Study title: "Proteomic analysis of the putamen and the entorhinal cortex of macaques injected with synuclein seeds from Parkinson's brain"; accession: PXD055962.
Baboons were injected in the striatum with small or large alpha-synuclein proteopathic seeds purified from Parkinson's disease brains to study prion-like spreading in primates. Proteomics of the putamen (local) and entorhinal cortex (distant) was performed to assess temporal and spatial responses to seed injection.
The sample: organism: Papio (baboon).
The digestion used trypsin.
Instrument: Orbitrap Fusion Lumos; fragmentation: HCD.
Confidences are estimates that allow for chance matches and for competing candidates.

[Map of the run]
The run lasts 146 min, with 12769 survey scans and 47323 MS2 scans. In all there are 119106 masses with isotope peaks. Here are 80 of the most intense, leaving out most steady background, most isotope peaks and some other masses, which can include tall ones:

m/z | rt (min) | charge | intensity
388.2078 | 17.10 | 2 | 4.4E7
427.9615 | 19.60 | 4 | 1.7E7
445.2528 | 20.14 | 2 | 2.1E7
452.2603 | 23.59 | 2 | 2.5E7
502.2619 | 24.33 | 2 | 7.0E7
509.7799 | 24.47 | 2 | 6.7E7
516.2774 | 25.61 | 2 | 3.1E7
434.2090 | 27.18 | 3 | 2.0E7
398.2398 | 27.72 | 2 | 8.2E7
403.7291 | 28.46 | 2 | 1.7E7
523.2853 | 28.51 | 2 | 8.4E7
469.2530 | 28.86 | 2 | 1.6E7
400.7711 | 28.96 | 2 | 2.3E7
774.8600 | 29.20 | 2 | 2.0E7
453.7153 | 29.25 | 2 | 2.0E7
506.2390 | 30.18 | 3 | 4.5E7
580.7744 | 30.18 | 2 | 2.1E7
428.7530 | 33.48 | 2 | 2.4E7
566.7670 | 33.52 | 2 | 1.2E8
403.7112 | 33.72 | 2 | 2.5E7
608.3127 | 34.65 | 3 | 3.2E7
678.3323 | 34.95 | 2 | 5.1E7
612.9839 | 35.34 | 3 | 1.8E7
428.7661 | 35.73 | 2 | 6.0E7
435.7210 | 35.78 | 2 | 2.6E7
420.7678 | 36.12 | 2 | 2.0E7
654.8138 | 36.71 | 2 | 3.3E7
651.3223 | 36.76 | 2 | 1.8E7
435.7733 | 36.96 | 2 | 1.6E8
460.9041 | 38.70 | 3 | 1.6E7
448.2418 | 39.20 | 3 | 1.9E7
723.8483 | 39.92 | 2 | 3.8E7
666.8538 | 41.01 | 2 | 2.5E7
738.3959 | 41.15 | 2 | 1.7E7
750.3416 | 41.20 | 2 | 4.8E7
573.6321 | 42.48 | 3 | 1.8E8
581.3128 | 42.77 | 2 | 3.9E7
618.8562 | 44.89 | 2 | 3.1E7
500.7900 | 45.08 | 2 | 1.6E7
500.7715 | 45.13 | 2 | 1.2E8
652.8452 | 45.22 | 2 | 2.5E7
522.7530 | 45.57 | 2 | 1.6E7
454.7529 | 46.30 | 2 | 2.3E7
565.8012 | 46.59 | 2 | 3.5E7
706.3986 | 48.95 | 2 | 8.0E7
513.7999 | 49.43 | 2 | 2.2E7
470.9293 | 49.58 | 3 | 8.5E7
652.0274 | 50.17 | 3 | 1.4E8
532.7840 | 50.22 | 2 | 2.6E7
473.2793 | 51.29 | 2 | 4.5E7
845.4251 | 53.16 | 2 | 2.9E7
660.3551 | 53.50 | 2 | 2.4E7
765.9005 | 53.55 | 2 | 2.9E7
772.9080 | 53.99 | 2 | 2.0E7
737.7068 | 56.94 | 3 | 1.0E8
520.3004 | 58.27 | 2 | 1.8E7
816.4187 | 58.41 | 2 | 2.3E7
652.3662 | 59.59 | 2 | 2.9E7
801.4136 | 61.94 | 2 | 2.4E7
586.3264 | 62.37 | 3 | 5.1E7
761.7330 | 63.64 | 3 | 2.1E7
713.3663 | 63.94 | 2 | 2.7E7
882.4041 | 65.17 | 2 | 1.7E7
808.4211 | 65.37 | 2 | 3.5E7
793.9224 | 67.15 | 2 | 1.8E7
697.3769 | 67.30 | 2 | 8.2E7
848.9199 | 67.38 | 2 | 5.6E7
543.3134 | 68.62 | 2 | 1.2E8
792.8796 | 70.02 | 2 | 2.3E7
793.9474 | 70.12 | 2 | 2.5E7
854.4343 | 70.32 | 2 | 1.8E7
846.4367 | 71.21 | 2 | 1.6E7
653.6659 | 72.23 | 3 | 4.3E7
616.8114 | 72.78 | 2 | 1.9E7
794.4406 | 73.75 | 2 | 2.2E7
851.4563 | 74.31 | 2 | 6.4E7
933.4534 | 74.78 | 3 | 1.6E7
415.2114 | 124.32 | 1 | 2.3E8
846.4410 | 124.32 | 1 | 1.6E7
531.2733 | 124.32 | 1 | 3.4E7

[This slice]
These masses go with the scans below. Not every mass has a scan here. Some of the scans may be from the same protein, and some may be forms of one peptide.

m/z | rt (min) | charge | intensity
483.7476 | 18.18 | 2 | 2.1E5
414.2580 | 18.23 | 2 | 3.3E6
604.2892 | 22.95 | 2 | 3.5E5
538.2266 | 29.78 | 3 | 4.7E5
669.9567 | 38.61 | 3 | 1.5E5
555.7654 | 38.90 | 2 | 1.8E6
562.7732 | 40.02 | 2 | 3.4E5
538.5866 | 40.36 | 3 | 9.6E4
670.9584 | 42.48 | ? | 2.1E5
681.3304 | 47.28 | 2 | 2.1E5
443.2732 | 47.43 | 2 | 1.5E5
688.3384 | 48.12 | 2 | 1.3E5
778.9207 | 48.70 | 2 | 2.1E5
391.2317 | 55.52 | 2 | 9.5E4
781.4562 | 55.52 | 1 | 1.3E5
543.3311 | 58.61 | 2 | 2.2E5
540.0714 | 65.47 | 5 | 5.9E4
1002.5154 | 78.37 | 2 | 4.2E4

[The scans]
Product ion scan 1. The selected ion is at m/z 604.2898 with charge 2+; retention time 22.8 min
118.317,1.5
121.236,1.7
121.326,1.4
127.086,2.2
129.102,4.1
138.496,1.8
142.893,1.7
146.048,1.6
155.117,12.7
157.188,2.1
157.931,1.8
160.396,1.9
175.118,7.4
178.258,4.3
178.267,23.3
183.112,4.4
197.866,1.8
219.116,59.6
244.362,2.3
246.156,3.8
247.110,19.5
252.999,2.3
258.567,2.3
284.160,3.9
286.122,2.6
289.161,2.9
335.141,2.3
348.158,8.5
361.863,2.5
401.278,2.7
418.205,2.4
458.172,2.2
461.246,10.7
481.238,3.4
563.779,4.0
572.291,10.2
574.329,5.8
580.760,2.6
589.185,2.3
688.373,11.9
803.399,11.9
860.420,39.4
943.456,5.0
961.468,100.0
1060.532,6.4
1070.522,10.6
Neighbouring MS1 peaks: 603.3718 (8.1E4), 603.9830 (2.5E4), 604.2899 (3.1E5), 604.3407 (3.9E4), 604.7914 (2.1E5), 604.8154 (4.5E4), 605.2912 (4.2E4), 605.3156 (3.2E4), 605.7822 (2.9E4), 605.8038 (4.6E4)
Marked peaks: y1 = 175.118, y2 = 246.156, y4 = 461.246, y5 = 574.329, y6 = 688.373, y7 = 803.399, y8 = 860.420, y9 = 961.468, y9++ = 481.238, y10 = 1060.532, b2 = 247.110, b3 = 348.158, y9-H2O = 943.456, b2-CH4SO = 183.112, b3-CH4SO = 284.160, a2 = 219.116, p-CH4SO++ = 572.291
Candidate: M[Oxidation]VTGDNINTAR 0.99
From: Calcium-transporting ATPase (ATP2B4, A0A096MSR2, Papio anubis)

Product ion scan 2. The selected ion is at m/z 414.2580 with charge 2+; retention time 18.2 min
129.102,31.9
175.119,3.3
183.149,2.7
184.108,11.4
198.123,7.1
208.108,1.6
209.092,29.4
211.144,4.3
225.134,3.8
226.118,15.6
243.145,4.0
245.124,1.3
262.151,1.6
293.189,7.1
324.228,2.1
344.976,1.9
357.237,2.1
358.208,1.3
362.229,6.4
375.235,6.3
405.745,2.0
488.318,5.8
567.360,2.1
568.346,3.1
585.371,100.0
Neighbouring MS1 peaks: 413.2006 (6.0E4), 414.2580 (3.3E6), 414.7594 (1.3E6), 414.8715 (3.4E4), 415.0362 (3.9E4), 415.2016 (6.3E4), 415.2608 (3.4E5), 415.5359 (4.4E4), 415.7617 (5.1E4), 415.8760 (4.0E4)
Marked peaks: y1 = 175.119, y2 = 262.151, y3 = 375.235, y4 = 488.318, y5 = 585.371, y5++ = 293.189, y6++ = 357.237, b2 = 243.145, y2-NH3 = 245.124, y3-NH3 = 358.208, y5-H2O = 567.360, y5-NH3 = 568.346, b2-H2O = 225.134, b2-NH3 = 226.118, p-NH3++ = 405.745, int(PL-CO) = 183.149, int(PL) = 211.144, int(PLI) = 324.228
Candidate: NKPLISR 0.99
From: Calcium-transporting ATPase (ATP2B4, A0A096MSR2, Papio anubis)

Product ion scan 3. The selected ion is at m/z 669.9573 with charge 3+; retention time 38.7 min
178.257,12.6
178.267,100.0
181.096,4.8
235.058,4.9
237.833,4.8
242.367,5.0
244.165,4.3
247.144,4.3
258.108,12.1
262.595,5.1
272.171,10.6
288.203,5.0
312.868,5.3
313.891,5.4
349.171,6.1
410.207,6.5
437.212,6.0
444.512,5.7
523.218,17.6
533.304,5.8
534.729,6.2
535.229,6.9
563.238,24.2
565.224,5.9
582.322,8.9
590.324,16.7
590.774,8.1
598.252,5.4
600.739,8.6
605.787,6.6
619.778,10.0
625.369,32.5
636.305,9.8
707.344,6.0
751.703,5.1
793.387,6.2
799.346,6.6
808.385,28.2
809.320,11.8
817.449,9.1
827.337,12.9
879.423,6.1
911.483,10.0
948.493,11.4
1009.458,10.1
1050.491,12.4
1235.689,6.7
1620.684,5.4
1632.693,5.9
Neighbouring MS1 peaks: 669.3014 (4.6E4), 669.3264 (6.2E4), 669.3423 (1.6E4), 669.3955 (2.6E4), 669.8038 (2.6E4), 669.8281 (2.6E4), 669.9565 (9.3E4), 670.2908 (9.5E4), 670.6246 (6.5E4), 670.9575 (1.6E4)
Marked peaks: y3 = 349.171, y4 = 523.218, y5 = 636.305, y6 = 707.344, y7 = 808.385, y8 = 879.423, y10 = 1050.491, b4 = 437.212, b7 = 827.337, b10++ = 565.224, b11++ = 600.739, b7-H2O = 809.320
Candidate: HLDAC[Carbamidomethyl]ETMGNATAIC[Propionamide]SDK 0.90
From: Calcium-transporting ATPase (ATP2B4, A0A096MSR2, Papio anubis)

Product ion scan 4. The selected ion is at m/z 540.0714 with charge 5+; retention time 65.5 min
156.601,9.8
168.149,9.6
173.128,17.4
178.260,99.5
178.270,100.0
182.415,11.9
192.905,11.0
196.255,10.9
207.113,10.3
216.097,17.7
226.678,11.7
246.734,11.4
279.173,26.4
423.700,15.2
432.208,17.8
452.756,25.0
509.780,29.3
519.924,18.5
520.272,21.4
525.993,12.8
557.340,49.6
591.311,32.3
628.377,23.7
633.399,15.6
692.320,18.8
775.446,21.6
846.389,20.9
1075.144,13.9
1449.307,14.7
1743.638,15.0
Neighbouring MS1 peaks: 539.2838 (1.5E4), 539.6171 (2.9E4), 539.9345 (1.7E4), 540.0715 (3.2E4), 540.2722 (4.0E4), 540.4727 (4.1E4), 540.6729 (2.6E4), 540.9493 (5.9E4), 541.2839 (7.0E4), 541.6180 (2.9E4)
Marked peaks: y4 = 520.272, y5 = 591.311, y8++ = 452.756, y9++ = 509.780
Candidate: GM[Oxidation]SISDLADKLSTDDLNSLIAHAHR 0.60; else anything else 0.40
From: MICOS complex subunit MIC60 (IMMT, A0A096NZY1, Papio anubis), if the peptide is right
Likely co-fragmented peptide: LHFFM[Oxidation]PGFAPLTAR (3+), giving y5 = 557.340, y6 = 628.377, b5 = 692.320, y7 = 775.446

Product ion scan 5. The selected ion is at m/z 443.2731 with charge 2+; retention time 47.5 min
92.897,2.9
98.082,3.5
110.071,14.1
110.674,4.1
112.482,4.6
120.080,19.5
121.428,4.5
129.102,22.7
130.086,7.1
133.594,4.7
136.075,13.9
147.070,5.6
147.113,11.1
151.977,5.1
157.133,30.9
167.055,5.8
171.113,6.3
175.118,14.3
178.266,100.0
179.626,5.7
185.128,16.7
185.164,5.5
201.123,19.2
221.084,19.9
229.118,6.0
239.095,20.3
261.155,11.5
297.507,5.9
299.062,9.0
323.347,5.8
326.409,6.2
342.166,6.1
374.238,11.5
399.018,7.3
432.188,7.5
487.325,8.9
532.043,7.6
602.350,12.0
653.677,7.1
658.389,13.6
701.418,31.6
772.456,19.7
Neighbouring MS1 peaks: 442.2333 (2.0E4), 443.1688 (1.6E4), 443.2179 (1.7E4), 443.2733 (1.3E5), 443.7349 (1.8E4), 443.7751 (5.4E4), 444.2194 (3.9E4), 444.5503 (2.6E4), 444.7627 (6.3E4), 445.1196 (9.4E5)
Marked peaks: y1 = 147.113, y2 = 261.155, y3 = 374.238, y4 = 487.325, y5 = 602.350, y6 = 701.418, y7 = 772.456, b2 = 185.128, y1-H2O = 129.102, y1-NH3 = 130.086, a2 = 157.133
Candidate: LAVDILNK 0.99
From: Interferon-induced, double-stranded RNA-activated protein kinase (EIF2AK2, A0A096NH56, Papio anubis)

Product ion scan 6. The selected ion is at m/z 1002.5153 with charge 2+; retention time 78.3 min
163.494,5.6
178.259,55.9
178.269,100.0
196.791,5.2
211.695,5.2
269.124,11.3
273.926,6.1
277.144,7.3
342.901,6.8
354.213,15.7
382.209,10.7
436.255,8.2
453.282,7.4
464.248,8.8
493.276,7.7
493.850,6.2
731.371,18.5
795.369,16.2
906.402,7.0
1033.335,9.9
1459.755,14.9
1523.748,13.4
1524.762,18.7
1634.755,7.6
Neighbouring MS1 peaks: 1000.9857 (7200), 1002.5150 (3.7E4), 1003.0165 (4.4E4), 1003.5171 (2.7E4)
Marked peaks: y7 = 795.369, y14 = 1523.748, b3 = 269.124, b4 = 382.209, y7-CH4SO = 731.371, y8-NH3 = 906.402, y14-CH4SO = 1459.755, b5-NH3 = 464.248, a4 = 354.213, y14 isotope = 1524.762
Candidate: GPNIVGPYGLLQPFADAM[Oxidation]K 0.60; else anything else 0.40
From: NADH-ubiquinone oxidoreductase chain 1 (ND1, K9MVJ3, Papio anubis), if the peptide is right

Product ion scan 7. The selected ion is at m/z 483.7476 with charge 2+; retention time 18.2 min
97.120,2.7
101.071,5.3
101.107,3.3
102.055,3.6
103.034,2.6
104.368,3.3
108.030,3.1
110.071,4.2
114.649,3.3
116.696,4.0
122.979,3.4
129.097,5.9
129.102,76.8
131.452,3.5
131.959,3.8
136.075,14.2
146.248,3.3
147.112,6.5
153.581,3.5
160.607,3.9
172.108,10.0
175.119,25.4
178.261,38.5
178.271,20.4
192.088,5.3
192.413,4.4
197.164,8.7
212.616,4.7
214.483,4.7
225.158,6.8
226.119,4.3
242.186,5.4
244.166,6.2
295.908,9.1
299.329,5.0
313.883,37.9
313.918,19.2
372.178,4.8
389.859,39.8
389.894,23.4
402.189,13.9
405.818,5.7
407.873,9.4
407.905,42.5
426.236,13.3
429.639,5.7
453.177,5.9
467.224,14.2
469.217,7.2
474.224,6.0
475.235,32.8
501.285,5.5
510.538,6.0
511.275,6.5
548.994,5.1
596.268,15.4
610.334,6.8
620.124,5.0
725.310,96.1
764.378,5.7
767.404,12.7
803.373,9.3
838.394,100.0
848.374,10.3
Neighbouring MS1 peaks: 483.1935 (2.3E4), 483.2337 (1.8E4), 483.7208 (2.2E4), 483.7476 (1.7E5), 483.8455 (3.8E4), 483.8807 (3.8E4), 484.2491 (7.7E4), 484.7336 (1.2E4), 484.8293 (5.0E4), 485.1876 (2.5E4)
Marked peaks: y1 = 175.119, y3 = 467.224, y4 = 596.268, y5 = 725.310, y6 = 838.394, b2 = 242.186, b2-NH3 = 225.158, a1 = 101.107, p-NH3++ = 475.235, int(LEE) = 372.178, immonium E = 102.055, immonium Y = 136.075
Candidate: KLEEYER 0.99
From: Synaptic Ras GTPase activating protein 1 (SYNGAP1, A0A2I3M6K6, Papio anubis)

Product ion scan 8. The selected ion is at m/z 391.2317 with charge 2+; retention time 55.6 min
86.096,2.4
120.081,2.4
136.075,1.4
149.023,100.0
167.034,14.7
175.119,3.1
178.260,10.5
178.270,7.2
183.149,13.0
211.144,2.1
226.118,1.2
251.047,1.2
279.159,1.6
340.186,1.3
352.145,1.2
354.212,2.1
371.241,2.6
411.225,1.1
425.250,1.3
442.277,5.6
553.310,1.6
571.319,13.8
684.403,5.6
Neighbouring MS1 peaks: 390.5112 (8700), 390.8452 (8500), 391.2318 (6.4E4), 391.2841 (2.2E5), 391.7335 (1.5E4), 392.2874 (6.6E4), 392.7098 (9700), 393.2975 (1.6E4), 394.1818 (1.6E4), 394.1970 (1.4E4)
Marked peaks: y1 = 175.119, y3 = 371.241, y4 = 442.277, y5 = 571.319, y6 = 684.403, b2 = 211.144, b3 = 340.186, b4 = 411.225, y3-NH3 = 354.212, y4-NH3 = 425.250, y5-H2O = 553.310, a2 = 183.149, immonium L/I = 86.096
Candidate: PIEAPVR 0.99
From: Cytochrome c oxidase subunit 2 (MT-CO2, P68297, Papio anubis)

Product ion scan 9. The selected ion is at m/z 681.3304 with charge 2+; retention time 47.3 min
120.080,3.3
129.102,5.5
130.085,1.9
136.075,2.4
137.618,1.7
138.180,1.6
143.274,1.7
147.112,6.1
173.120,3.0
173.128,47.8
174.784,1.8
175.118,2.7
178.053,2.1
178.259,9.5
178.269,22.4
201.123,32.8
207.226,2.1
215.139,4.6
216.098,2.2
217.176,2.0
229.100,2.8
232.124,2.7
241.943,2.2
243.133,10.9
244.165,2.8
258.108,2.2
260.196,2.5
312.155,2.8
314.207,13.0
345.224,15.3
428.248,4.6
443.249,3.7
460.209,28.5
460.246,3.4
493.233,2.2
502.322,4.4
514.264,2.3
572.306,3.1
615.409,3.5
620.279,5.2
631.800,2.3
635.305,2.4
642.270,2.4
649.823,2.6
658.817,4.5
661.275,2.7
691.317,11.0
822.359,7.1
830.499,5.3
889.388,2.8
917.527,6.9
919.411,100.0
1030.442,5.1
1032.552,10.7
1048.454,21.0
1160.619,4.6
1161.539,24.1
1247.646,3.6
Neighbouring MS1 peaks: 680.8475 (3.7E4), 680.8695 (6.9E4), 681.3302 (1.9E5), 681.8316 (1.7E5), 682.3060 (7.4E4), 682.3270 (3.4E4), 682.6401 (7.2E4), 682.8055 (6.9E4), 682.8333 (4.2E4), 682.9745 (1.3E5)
Marked peaks: y1 = 175.118, y3 = 345.224, y4 = 460.246, y5 = 620.279, y6 = 691.317, y7 = 822.359, y8 = 919.411, y8++ = 460.209, y9 = 1048.454, y10 = 1161.539, b2 = 201.123, b3 = 314.207, b4 = 443.249, y9-H2O = 1030.442, a2 = 173.128, int(IE-CO) = 215.139, int(PM) = 229.100, int(IE) = 243.133
Candidate: TVIEPMAC[Carbamidomethyl]DGLR 0.99
From: Calcium-transporting ATPase (ATP2B4, A0A096MSR2, Papio anubis)

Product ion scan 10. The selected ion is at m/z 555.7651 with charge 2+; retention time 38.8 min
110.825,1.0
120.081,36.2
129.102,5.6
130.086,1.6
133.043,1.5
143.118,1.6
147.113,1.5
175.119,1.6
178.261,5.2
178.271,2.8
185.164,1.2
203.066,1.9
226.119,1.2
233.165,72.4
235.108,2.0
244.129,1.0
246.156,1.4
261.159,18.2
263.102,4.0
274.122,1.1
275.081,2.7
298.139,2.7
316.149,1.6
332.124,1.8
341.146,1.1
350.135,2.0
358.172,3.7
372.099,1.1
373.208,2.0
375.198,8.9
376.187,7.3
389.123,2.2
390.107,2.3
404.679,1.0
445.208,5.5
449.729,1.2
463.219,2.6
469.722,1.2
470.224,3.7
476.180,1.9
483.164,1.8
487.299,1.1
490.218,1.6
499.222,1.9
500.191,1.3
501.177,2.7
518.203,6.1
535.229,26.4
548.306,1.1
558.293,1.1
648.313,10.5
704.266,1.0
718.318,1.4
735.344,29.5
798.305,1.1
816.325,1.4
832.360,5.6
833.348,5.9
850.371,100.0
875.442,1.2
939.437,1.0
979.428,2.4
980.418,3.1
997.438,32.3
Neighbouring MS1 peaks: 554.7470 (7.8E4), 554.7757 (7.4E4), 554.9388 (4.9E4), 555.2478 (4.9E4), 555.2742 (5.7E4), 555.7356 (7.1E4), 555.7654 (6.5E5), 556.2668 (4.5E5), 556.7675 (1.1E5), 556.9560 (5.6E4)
Marked peaks: y1 = 147.113, y3 = 375.198, y4 = 535.229, y5 = 648.313, y6 = 735.344, y8 = 997.438, y8++ = 499.222, b2 = 261.159, b3 = 376.187, b4 = 463.219, b7 = 850.371, y1-H2O = 129.102, y1-NH3 = 130.086, y2-NH3 = 244.129, y4-NH3 = 518.203, y5-NH3++ = 316.149, y8-H2O = 979.428, y8-NH3 = 980.418, y8-H2O++ = 490.218, b3-H2O = 358.172, b4-H2O = 445.208, b5-H2O = 558.293, b6-H2O = 718.318, b7-H2O = 832.360, b7-NH3 = 833.348, a2 = 233.165, int(DS) = 203.066, int(FD-CO) = 235.108, int(FD) = 263.102, int(IC[Carbamidomethyl]) = 274.122, int(C[Carbamidomethyl]N) = 275.081, int(FDS-H2O) = 332.124, int(FDS) = 350.135, int(C[Carbamidomethyl]NN) = 389.123, int(DSIC[Carbamidomethyl]) = 476.180, immonium F = 120.081, immonium C(cam) = 133.043
Candidate: LFDSIC[Carbamidomethyl]NNK 0.99
From: Guanine nucleotide-binding protein G(o) subunit alpha (A0A2I3MEU8, Papio anubis)

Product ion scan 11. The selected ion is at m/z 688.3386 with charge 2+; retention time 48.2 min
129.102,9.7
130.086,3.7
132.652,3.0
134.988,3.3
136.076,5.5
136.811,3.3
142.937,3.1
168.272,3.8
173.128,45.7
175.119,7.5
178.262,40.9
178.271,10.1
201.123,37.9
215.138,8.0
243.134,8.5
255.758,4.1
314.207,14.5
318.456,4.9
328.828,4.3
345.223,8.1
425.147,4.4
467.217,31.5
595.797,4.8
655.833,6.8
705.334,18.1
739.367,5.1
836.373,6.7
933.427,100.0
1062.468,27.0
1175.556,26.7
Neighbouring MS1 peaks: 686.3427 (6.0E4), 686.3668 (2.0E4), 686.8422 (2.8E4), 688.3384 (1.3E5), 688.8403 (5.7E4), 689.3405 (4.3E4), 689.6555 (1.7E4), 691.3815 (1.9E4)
Marked peaks: none made
Candidate: no peptide assigned

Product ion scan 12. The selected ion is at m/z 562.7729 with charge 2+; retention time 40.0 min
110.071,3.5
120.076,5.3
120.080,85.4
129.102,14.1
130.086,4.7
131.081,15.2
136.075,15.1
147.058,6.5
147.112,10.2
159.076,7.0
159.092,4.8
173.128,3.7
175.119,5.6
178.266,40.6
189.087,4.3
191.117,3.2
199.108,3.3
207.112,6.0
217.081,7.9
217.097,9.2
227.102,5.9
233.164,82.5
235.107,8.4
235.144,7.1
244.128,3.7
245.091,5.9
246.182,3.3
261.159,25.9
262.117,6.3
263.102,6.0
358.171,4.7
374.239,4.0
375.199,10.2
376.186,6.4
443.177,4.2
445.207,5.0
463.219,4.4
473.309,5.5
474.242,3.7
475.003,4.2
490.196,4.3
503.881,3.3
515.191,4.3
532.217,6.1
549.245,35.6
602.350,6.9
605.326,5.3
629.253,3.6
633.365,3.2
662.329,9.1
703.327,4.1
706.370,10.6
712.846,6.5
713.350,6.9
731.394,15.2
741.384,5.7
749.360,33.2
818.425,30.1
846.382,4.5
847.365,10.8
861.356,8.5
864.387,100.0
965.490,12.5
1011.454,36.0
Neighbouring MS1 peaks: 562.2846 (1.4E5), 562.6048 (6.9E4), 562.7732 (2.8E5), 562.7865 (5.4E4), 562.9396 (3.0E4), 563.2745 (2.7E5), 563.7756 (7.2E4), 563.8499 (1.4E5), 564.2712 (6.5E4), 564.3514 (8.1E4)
Compared with scan 10, the neutral mass is about 14.02 Da heavier. Shared peaks include scan 10's b2, b3, b4, y1 and y3. Moved by the same mass: that scan's b7 to 864.387, y4 to 549.245, y5 to 662.329, y6 to 749.360, y8 to 1011.454.
Marked peaks: y1 = 147.112, y3 = 375.199, y4 = 549.245, y5 = 662.329, y6 = 749.360, y8 = 1011.454, b2 = 261.159, b3 = 376.186, b4 = 463.219, b7 = 864.387, y1-H2O = 129.102, y1-NH3 = 130.086, y2-NH3 = 244.128, y4-NH3 = 532.217, b3-H2O = 358.171, b4-H2O = 445.207, b7-H2O = 846.382, b7-NH3 = 847.365, a2 = 233.164, int(FD-CO) = 235.107, int(FD) = 263.102, int(DSIC[Propionamide]) = 490.196, immonium F = 120.080
Candidate: LFDSIC[Propionamide]NNK 0.90
From: Guanine nucleotide-binding protein G(o) subunit alpha (A0A2I3MEU8, Papio anubis)

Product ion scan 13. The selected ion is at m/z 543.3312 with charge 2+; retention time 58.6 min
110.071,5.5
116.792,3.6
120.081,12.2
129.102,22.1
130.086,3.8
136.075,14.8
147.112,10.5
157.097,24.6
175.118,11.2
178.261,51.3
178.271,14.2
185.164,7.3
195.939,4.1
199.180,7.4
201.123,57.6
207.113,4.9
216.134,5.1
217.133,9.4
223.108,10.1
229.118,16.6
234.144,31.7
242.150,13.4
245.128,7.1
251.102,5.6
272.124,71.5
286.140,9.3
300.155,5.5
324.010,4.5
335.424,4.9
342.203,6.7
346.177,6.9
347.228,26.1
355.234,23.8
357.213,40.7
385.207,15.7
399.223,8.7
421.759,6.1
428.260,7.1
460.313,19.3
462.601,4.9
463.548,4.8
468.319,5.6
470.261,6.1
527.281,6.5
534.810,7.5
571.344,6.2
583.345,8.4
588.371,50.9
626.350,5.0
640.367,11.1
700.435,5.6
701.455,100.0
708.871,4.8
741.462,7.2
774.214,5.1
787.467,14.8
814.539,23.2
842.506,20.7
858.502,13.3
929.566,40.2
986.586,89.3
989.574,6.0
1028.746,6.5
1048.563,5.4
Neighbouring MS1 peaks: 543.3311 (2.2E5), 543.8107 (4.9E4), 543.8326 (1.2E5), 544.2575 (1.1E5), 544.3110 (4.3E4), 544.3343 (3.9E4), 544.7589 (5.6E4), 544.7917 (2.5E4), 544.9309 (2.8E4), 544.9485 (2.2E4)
Marked peaks: y1 = 147.112, y2 = 234.144, y3 = 347.228, y4 = 460.313, y5 = 588.371, y6 = 701.455, y7 = 814.539, y8 = 929.566, y9 = 986.586, b2 = 157.097, b3 = 272.124, b4 = 385.207, b6 = 626.350, y1-NH3 = 130.086, y2-H2O = 216.134, y5-NH3 = 571.344, a2 = 129.102, a4 = 357.213, int(IS) = 201.123, int(DI) = 229.118, int(IQ) = 242.150, int(GDI) = 286.140, int(DII) = 342.203, int(IIQ) = 355.234, int(GDII) = 399.223, int(IIQI) = 468.319, int(DIIQ) = 470.261
Candidate: VGDIIQIISK 0.99
From: Peripheral plasma membrane protein CASK (CASK, A0A2I3M1E2, Papio anubis)

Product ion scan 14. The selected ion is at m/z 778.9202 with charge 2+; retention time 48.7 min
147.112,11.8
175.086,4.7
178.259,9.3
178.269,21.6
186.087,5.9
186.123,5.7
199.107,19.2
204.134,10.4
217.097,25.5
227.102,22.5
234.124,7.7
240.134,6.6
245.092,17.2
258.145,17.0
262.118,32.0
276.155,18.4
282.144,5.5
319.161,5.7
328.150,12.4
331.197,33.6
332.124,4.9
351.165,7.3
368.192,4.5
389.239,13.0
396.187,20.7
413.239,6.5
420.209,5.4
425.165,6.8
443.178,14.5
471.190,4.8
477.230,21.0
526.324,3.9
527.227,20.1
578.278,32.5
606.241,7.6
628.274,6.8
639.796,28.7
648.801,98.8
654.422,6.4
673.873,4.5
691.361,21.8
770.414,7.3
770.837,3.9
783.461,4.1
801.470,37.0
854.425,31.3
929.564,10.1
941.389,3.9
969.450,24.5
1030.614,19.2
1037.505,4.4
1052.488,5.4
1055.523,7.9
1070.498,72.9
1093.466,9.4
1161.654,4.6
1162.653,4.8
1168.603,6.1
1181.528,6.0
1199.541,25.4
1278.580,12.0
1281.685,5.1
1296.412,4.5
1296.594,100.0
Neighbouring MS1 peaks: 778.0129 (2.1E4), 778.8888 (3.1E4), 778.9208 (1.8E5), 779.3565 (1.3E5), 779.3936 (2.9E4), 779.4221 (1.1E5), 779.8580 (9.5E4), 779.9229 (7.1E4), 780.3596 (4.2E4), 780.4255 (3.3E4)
Marked peaks: y1 = 147.112, y2 = 276.155, y3 = 389.239, y7 = 801.470, y8 = 929.564, y9 = 1030.614, y10 = 1161.654, y12++ = 673.873, b3 = 282.144, b4 = 396.187, b5 = 527.227, b6 = 628.274, b10 = 1055.523, b11 = 1168.603, b12 = 1281.685, y2-H2O = 258.145, y7-H2O = 783.461, b10-H2O = 1037.505, a4 = 368.192, p-NH3++ = 770.414, int(PTTI) = 413.239, int(PTTII) = 526.324, y10 isotope = 1162.653
Candidate: [Gln->pyro-Glu]-QVANMTKPTTIIEK 0.99
From: Fatty acid binding protein 3 (FABP3, A0A096N101, Papio anubis)
Likely co-fragmented peptide: FNPETDYLTGTDGK (2+), giving y2 = 204.134, b2 = 262.118, y3 = 319.161, y4 = 420.209, y5 = 477.230, y6 = 578.278, y7 = 691.361, y8 = 854.425, y9 = 969.450, y10 = 1070.498, y11 = 1199.541, y12 = 1296.594

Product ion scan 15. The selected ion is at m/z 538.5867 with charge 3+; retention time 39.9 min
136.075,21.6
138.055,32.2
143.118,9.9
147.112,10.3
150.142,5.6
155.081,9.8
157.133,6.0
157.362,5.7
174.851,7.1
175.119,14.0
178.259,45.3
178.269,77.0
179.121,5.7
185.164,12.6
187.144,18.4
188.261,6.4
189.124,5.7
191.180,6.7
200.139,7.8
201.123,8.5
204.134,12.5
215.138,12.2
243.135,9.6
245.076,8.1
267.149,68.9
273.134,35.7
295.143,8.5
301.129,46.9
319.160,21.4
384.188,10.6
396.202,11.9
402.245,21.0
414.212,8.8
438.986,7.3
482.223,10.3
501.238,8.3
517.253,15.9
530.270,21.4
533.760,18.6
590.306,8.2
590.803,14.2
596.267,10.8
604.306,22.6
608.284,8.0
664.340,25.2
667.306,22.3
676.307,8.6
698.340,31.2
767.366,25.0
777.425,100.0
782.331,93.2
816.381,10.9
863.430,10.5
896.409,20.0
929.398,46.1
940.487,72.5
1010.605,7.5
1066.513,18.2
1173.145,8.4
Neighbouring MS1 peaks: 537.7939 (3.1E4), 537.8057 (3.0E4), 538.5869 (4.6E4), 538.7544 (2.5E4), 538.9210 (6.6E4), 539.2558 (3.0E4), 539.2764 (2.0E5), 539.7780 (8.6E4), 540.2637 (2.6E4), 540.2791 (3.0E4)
Marked peaks: y1 = 175.119, y5 = 604.306, y6 = 767.366, y6++ = 384.188, y7 = 896.409, y9 = 1066.513, y9++ = 533.760, y10++ = 590.306, y12++ = 698.340, b2-CH4SO = 155.081, p-CH4SO+++ = 517.253, immonium Y = 136.075
Candidate: AM[Oxidation]DTLGIEYGDKER 0.99
From: Guanine nucleotide-binding protein G(o) subunit alpha (A0A2I3MEU8, Papio anubis)
Likely co-fragmented peptide: FFDANYDGK (2+), giving y1 = 147.112, y2 = 204.134, b2 = 295.143, y3 = 319.160, y4 = 482.223, y5 = 596.267, y6 = 667.306, y7 = 782.331, y8 = 929.398

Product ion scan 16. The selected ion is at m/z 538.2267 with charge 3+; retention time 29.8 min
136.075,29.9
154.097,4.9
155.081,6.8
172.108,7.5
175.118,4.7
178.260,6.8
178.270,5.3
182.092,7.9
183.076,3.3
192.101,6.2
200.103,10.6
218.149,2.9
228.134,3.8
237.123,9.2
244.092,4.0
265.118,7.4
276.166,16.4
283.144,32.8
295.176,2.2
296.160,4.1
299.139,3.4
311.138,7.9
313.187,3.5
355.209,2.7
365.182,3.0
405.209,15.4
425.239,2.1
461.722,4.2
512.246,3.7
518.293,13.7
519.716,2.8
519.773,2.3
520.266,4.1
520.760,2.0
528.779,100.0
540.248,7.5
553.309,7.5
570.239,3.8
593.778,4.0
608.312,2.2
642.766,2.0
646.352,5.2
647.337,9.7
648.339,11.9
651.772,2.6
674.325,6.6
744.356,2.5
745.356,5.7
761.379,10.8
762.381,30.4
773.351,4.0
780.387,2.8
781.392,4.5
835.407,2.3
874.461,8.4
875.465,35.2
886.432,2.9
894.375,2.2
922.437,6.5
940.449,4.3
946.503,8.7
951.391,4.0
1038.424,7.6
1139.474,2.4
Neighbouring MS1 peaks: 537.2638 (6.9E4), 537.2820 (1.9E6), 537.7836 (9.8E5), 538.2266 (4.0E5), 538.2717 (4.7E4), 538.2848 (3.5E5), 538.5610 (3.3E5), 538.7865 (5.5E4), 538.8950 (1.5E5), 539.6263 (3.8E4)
Marked peaks: y2 = 218.149, y3 = 355.209, y5 = 553.309, y8 = 894.375, y9 = 951.391, y10 = 1038.424, y10++ = 519.716, y11 = 1139.474, y11++ = 570.239, y12++ = 651.772, b2 = 311.138, y10-H3PO4 = 940.449, y12-H2O++ = 642.766, a2 = 283.144, immonium Y = 136.075
Candidate: FYYTSGSSS[Phospho]PTHAK 0.50; else FYYTSGSS[Phospho]SPTHAK 0.25; else FYYTSGS[Phospho]SSPTHAK 0.20
From: Claudin (CLDN11, A0A8I5NFZ2, Papio anubis)

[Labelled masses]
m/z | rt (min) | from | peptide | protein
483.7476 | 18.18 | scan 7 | KLEEYER | SYNGAP1
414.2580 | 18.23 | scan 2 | NKPLISR | ATP2B4
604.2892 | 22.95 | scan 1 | M[Oxidation]VTGDNINTAR | ATP2B4
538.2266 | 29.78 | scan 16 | FYYTSGSSS[Phospho]PTHAK (site uncertain) | CLDN11
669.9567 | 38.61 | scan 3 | HLDAC[Carbamidomethyl]ETMGNATAIC[Propionamide]SDK | ATP2B4
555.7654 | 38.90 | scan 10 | LFDSIC[Carbamidomethyl]NNK | Guanine nucleotide-binding protein G(o) subunit alpha (A0A2I3MEU8)
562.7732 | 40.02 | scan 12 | LFDSIC[Propionamide]NNK | Guanine nucleotide-binding protein G(o) subunit alpha (A0A2I3MEU8)
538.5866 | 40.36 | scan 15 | AM[Oxidation]DTLGIEYGDKER | Guanine nucleotide-binding protein G(o) subunit alpha (A0A2I3MEU8)
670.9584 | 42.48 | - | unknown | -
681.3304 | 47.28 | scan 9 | TVIEPMAC[Carbamidomethyl]DGLR | ATP2B4
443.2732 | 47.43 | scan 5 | LAVDILNK | EIF2AK2
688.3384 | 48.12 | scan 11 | unknown | -
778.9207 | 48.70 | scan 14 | [Gln->pyro-Glu]-QVANMTKPTTIIEK | FABP3
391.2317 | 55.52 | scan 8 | PIEAPVR | MT-CO2
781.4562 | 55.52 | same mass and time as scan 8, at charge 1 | PIEAPVR | MT-CO2
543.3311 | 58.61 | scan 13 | VGDIIQIISK | CASK
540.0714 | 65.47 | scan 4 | GM[Oxidation]SISDLADKLSTDDLNSLIAHAHR (uncertain) | IMMT, if the peptide is right
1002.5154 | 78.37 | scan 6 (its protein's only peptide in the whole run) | GPNIVGPYGLLQPFADAM[Oxidation]K (uncertain) | ND1, if the peptide is right (rests on one peptide)

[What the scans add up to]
- Scans 1, 2, 3 and 9: 4 peptides of Calcium-transporting ATPase (ATP2B4, A0A096MSR2, Papio anubis). These scans cover residues 449-466, 625-636, 694-704 and 908-914 of its 1170 residues.
- Scans 10, 12 and 15: 2 peptides of Guanine nucleotide-binding protein G(o) subunit alpha (A0A2I3MEU8, Papio anubis). These scans cover residues 87-100 and 250-258 of its 354 residues.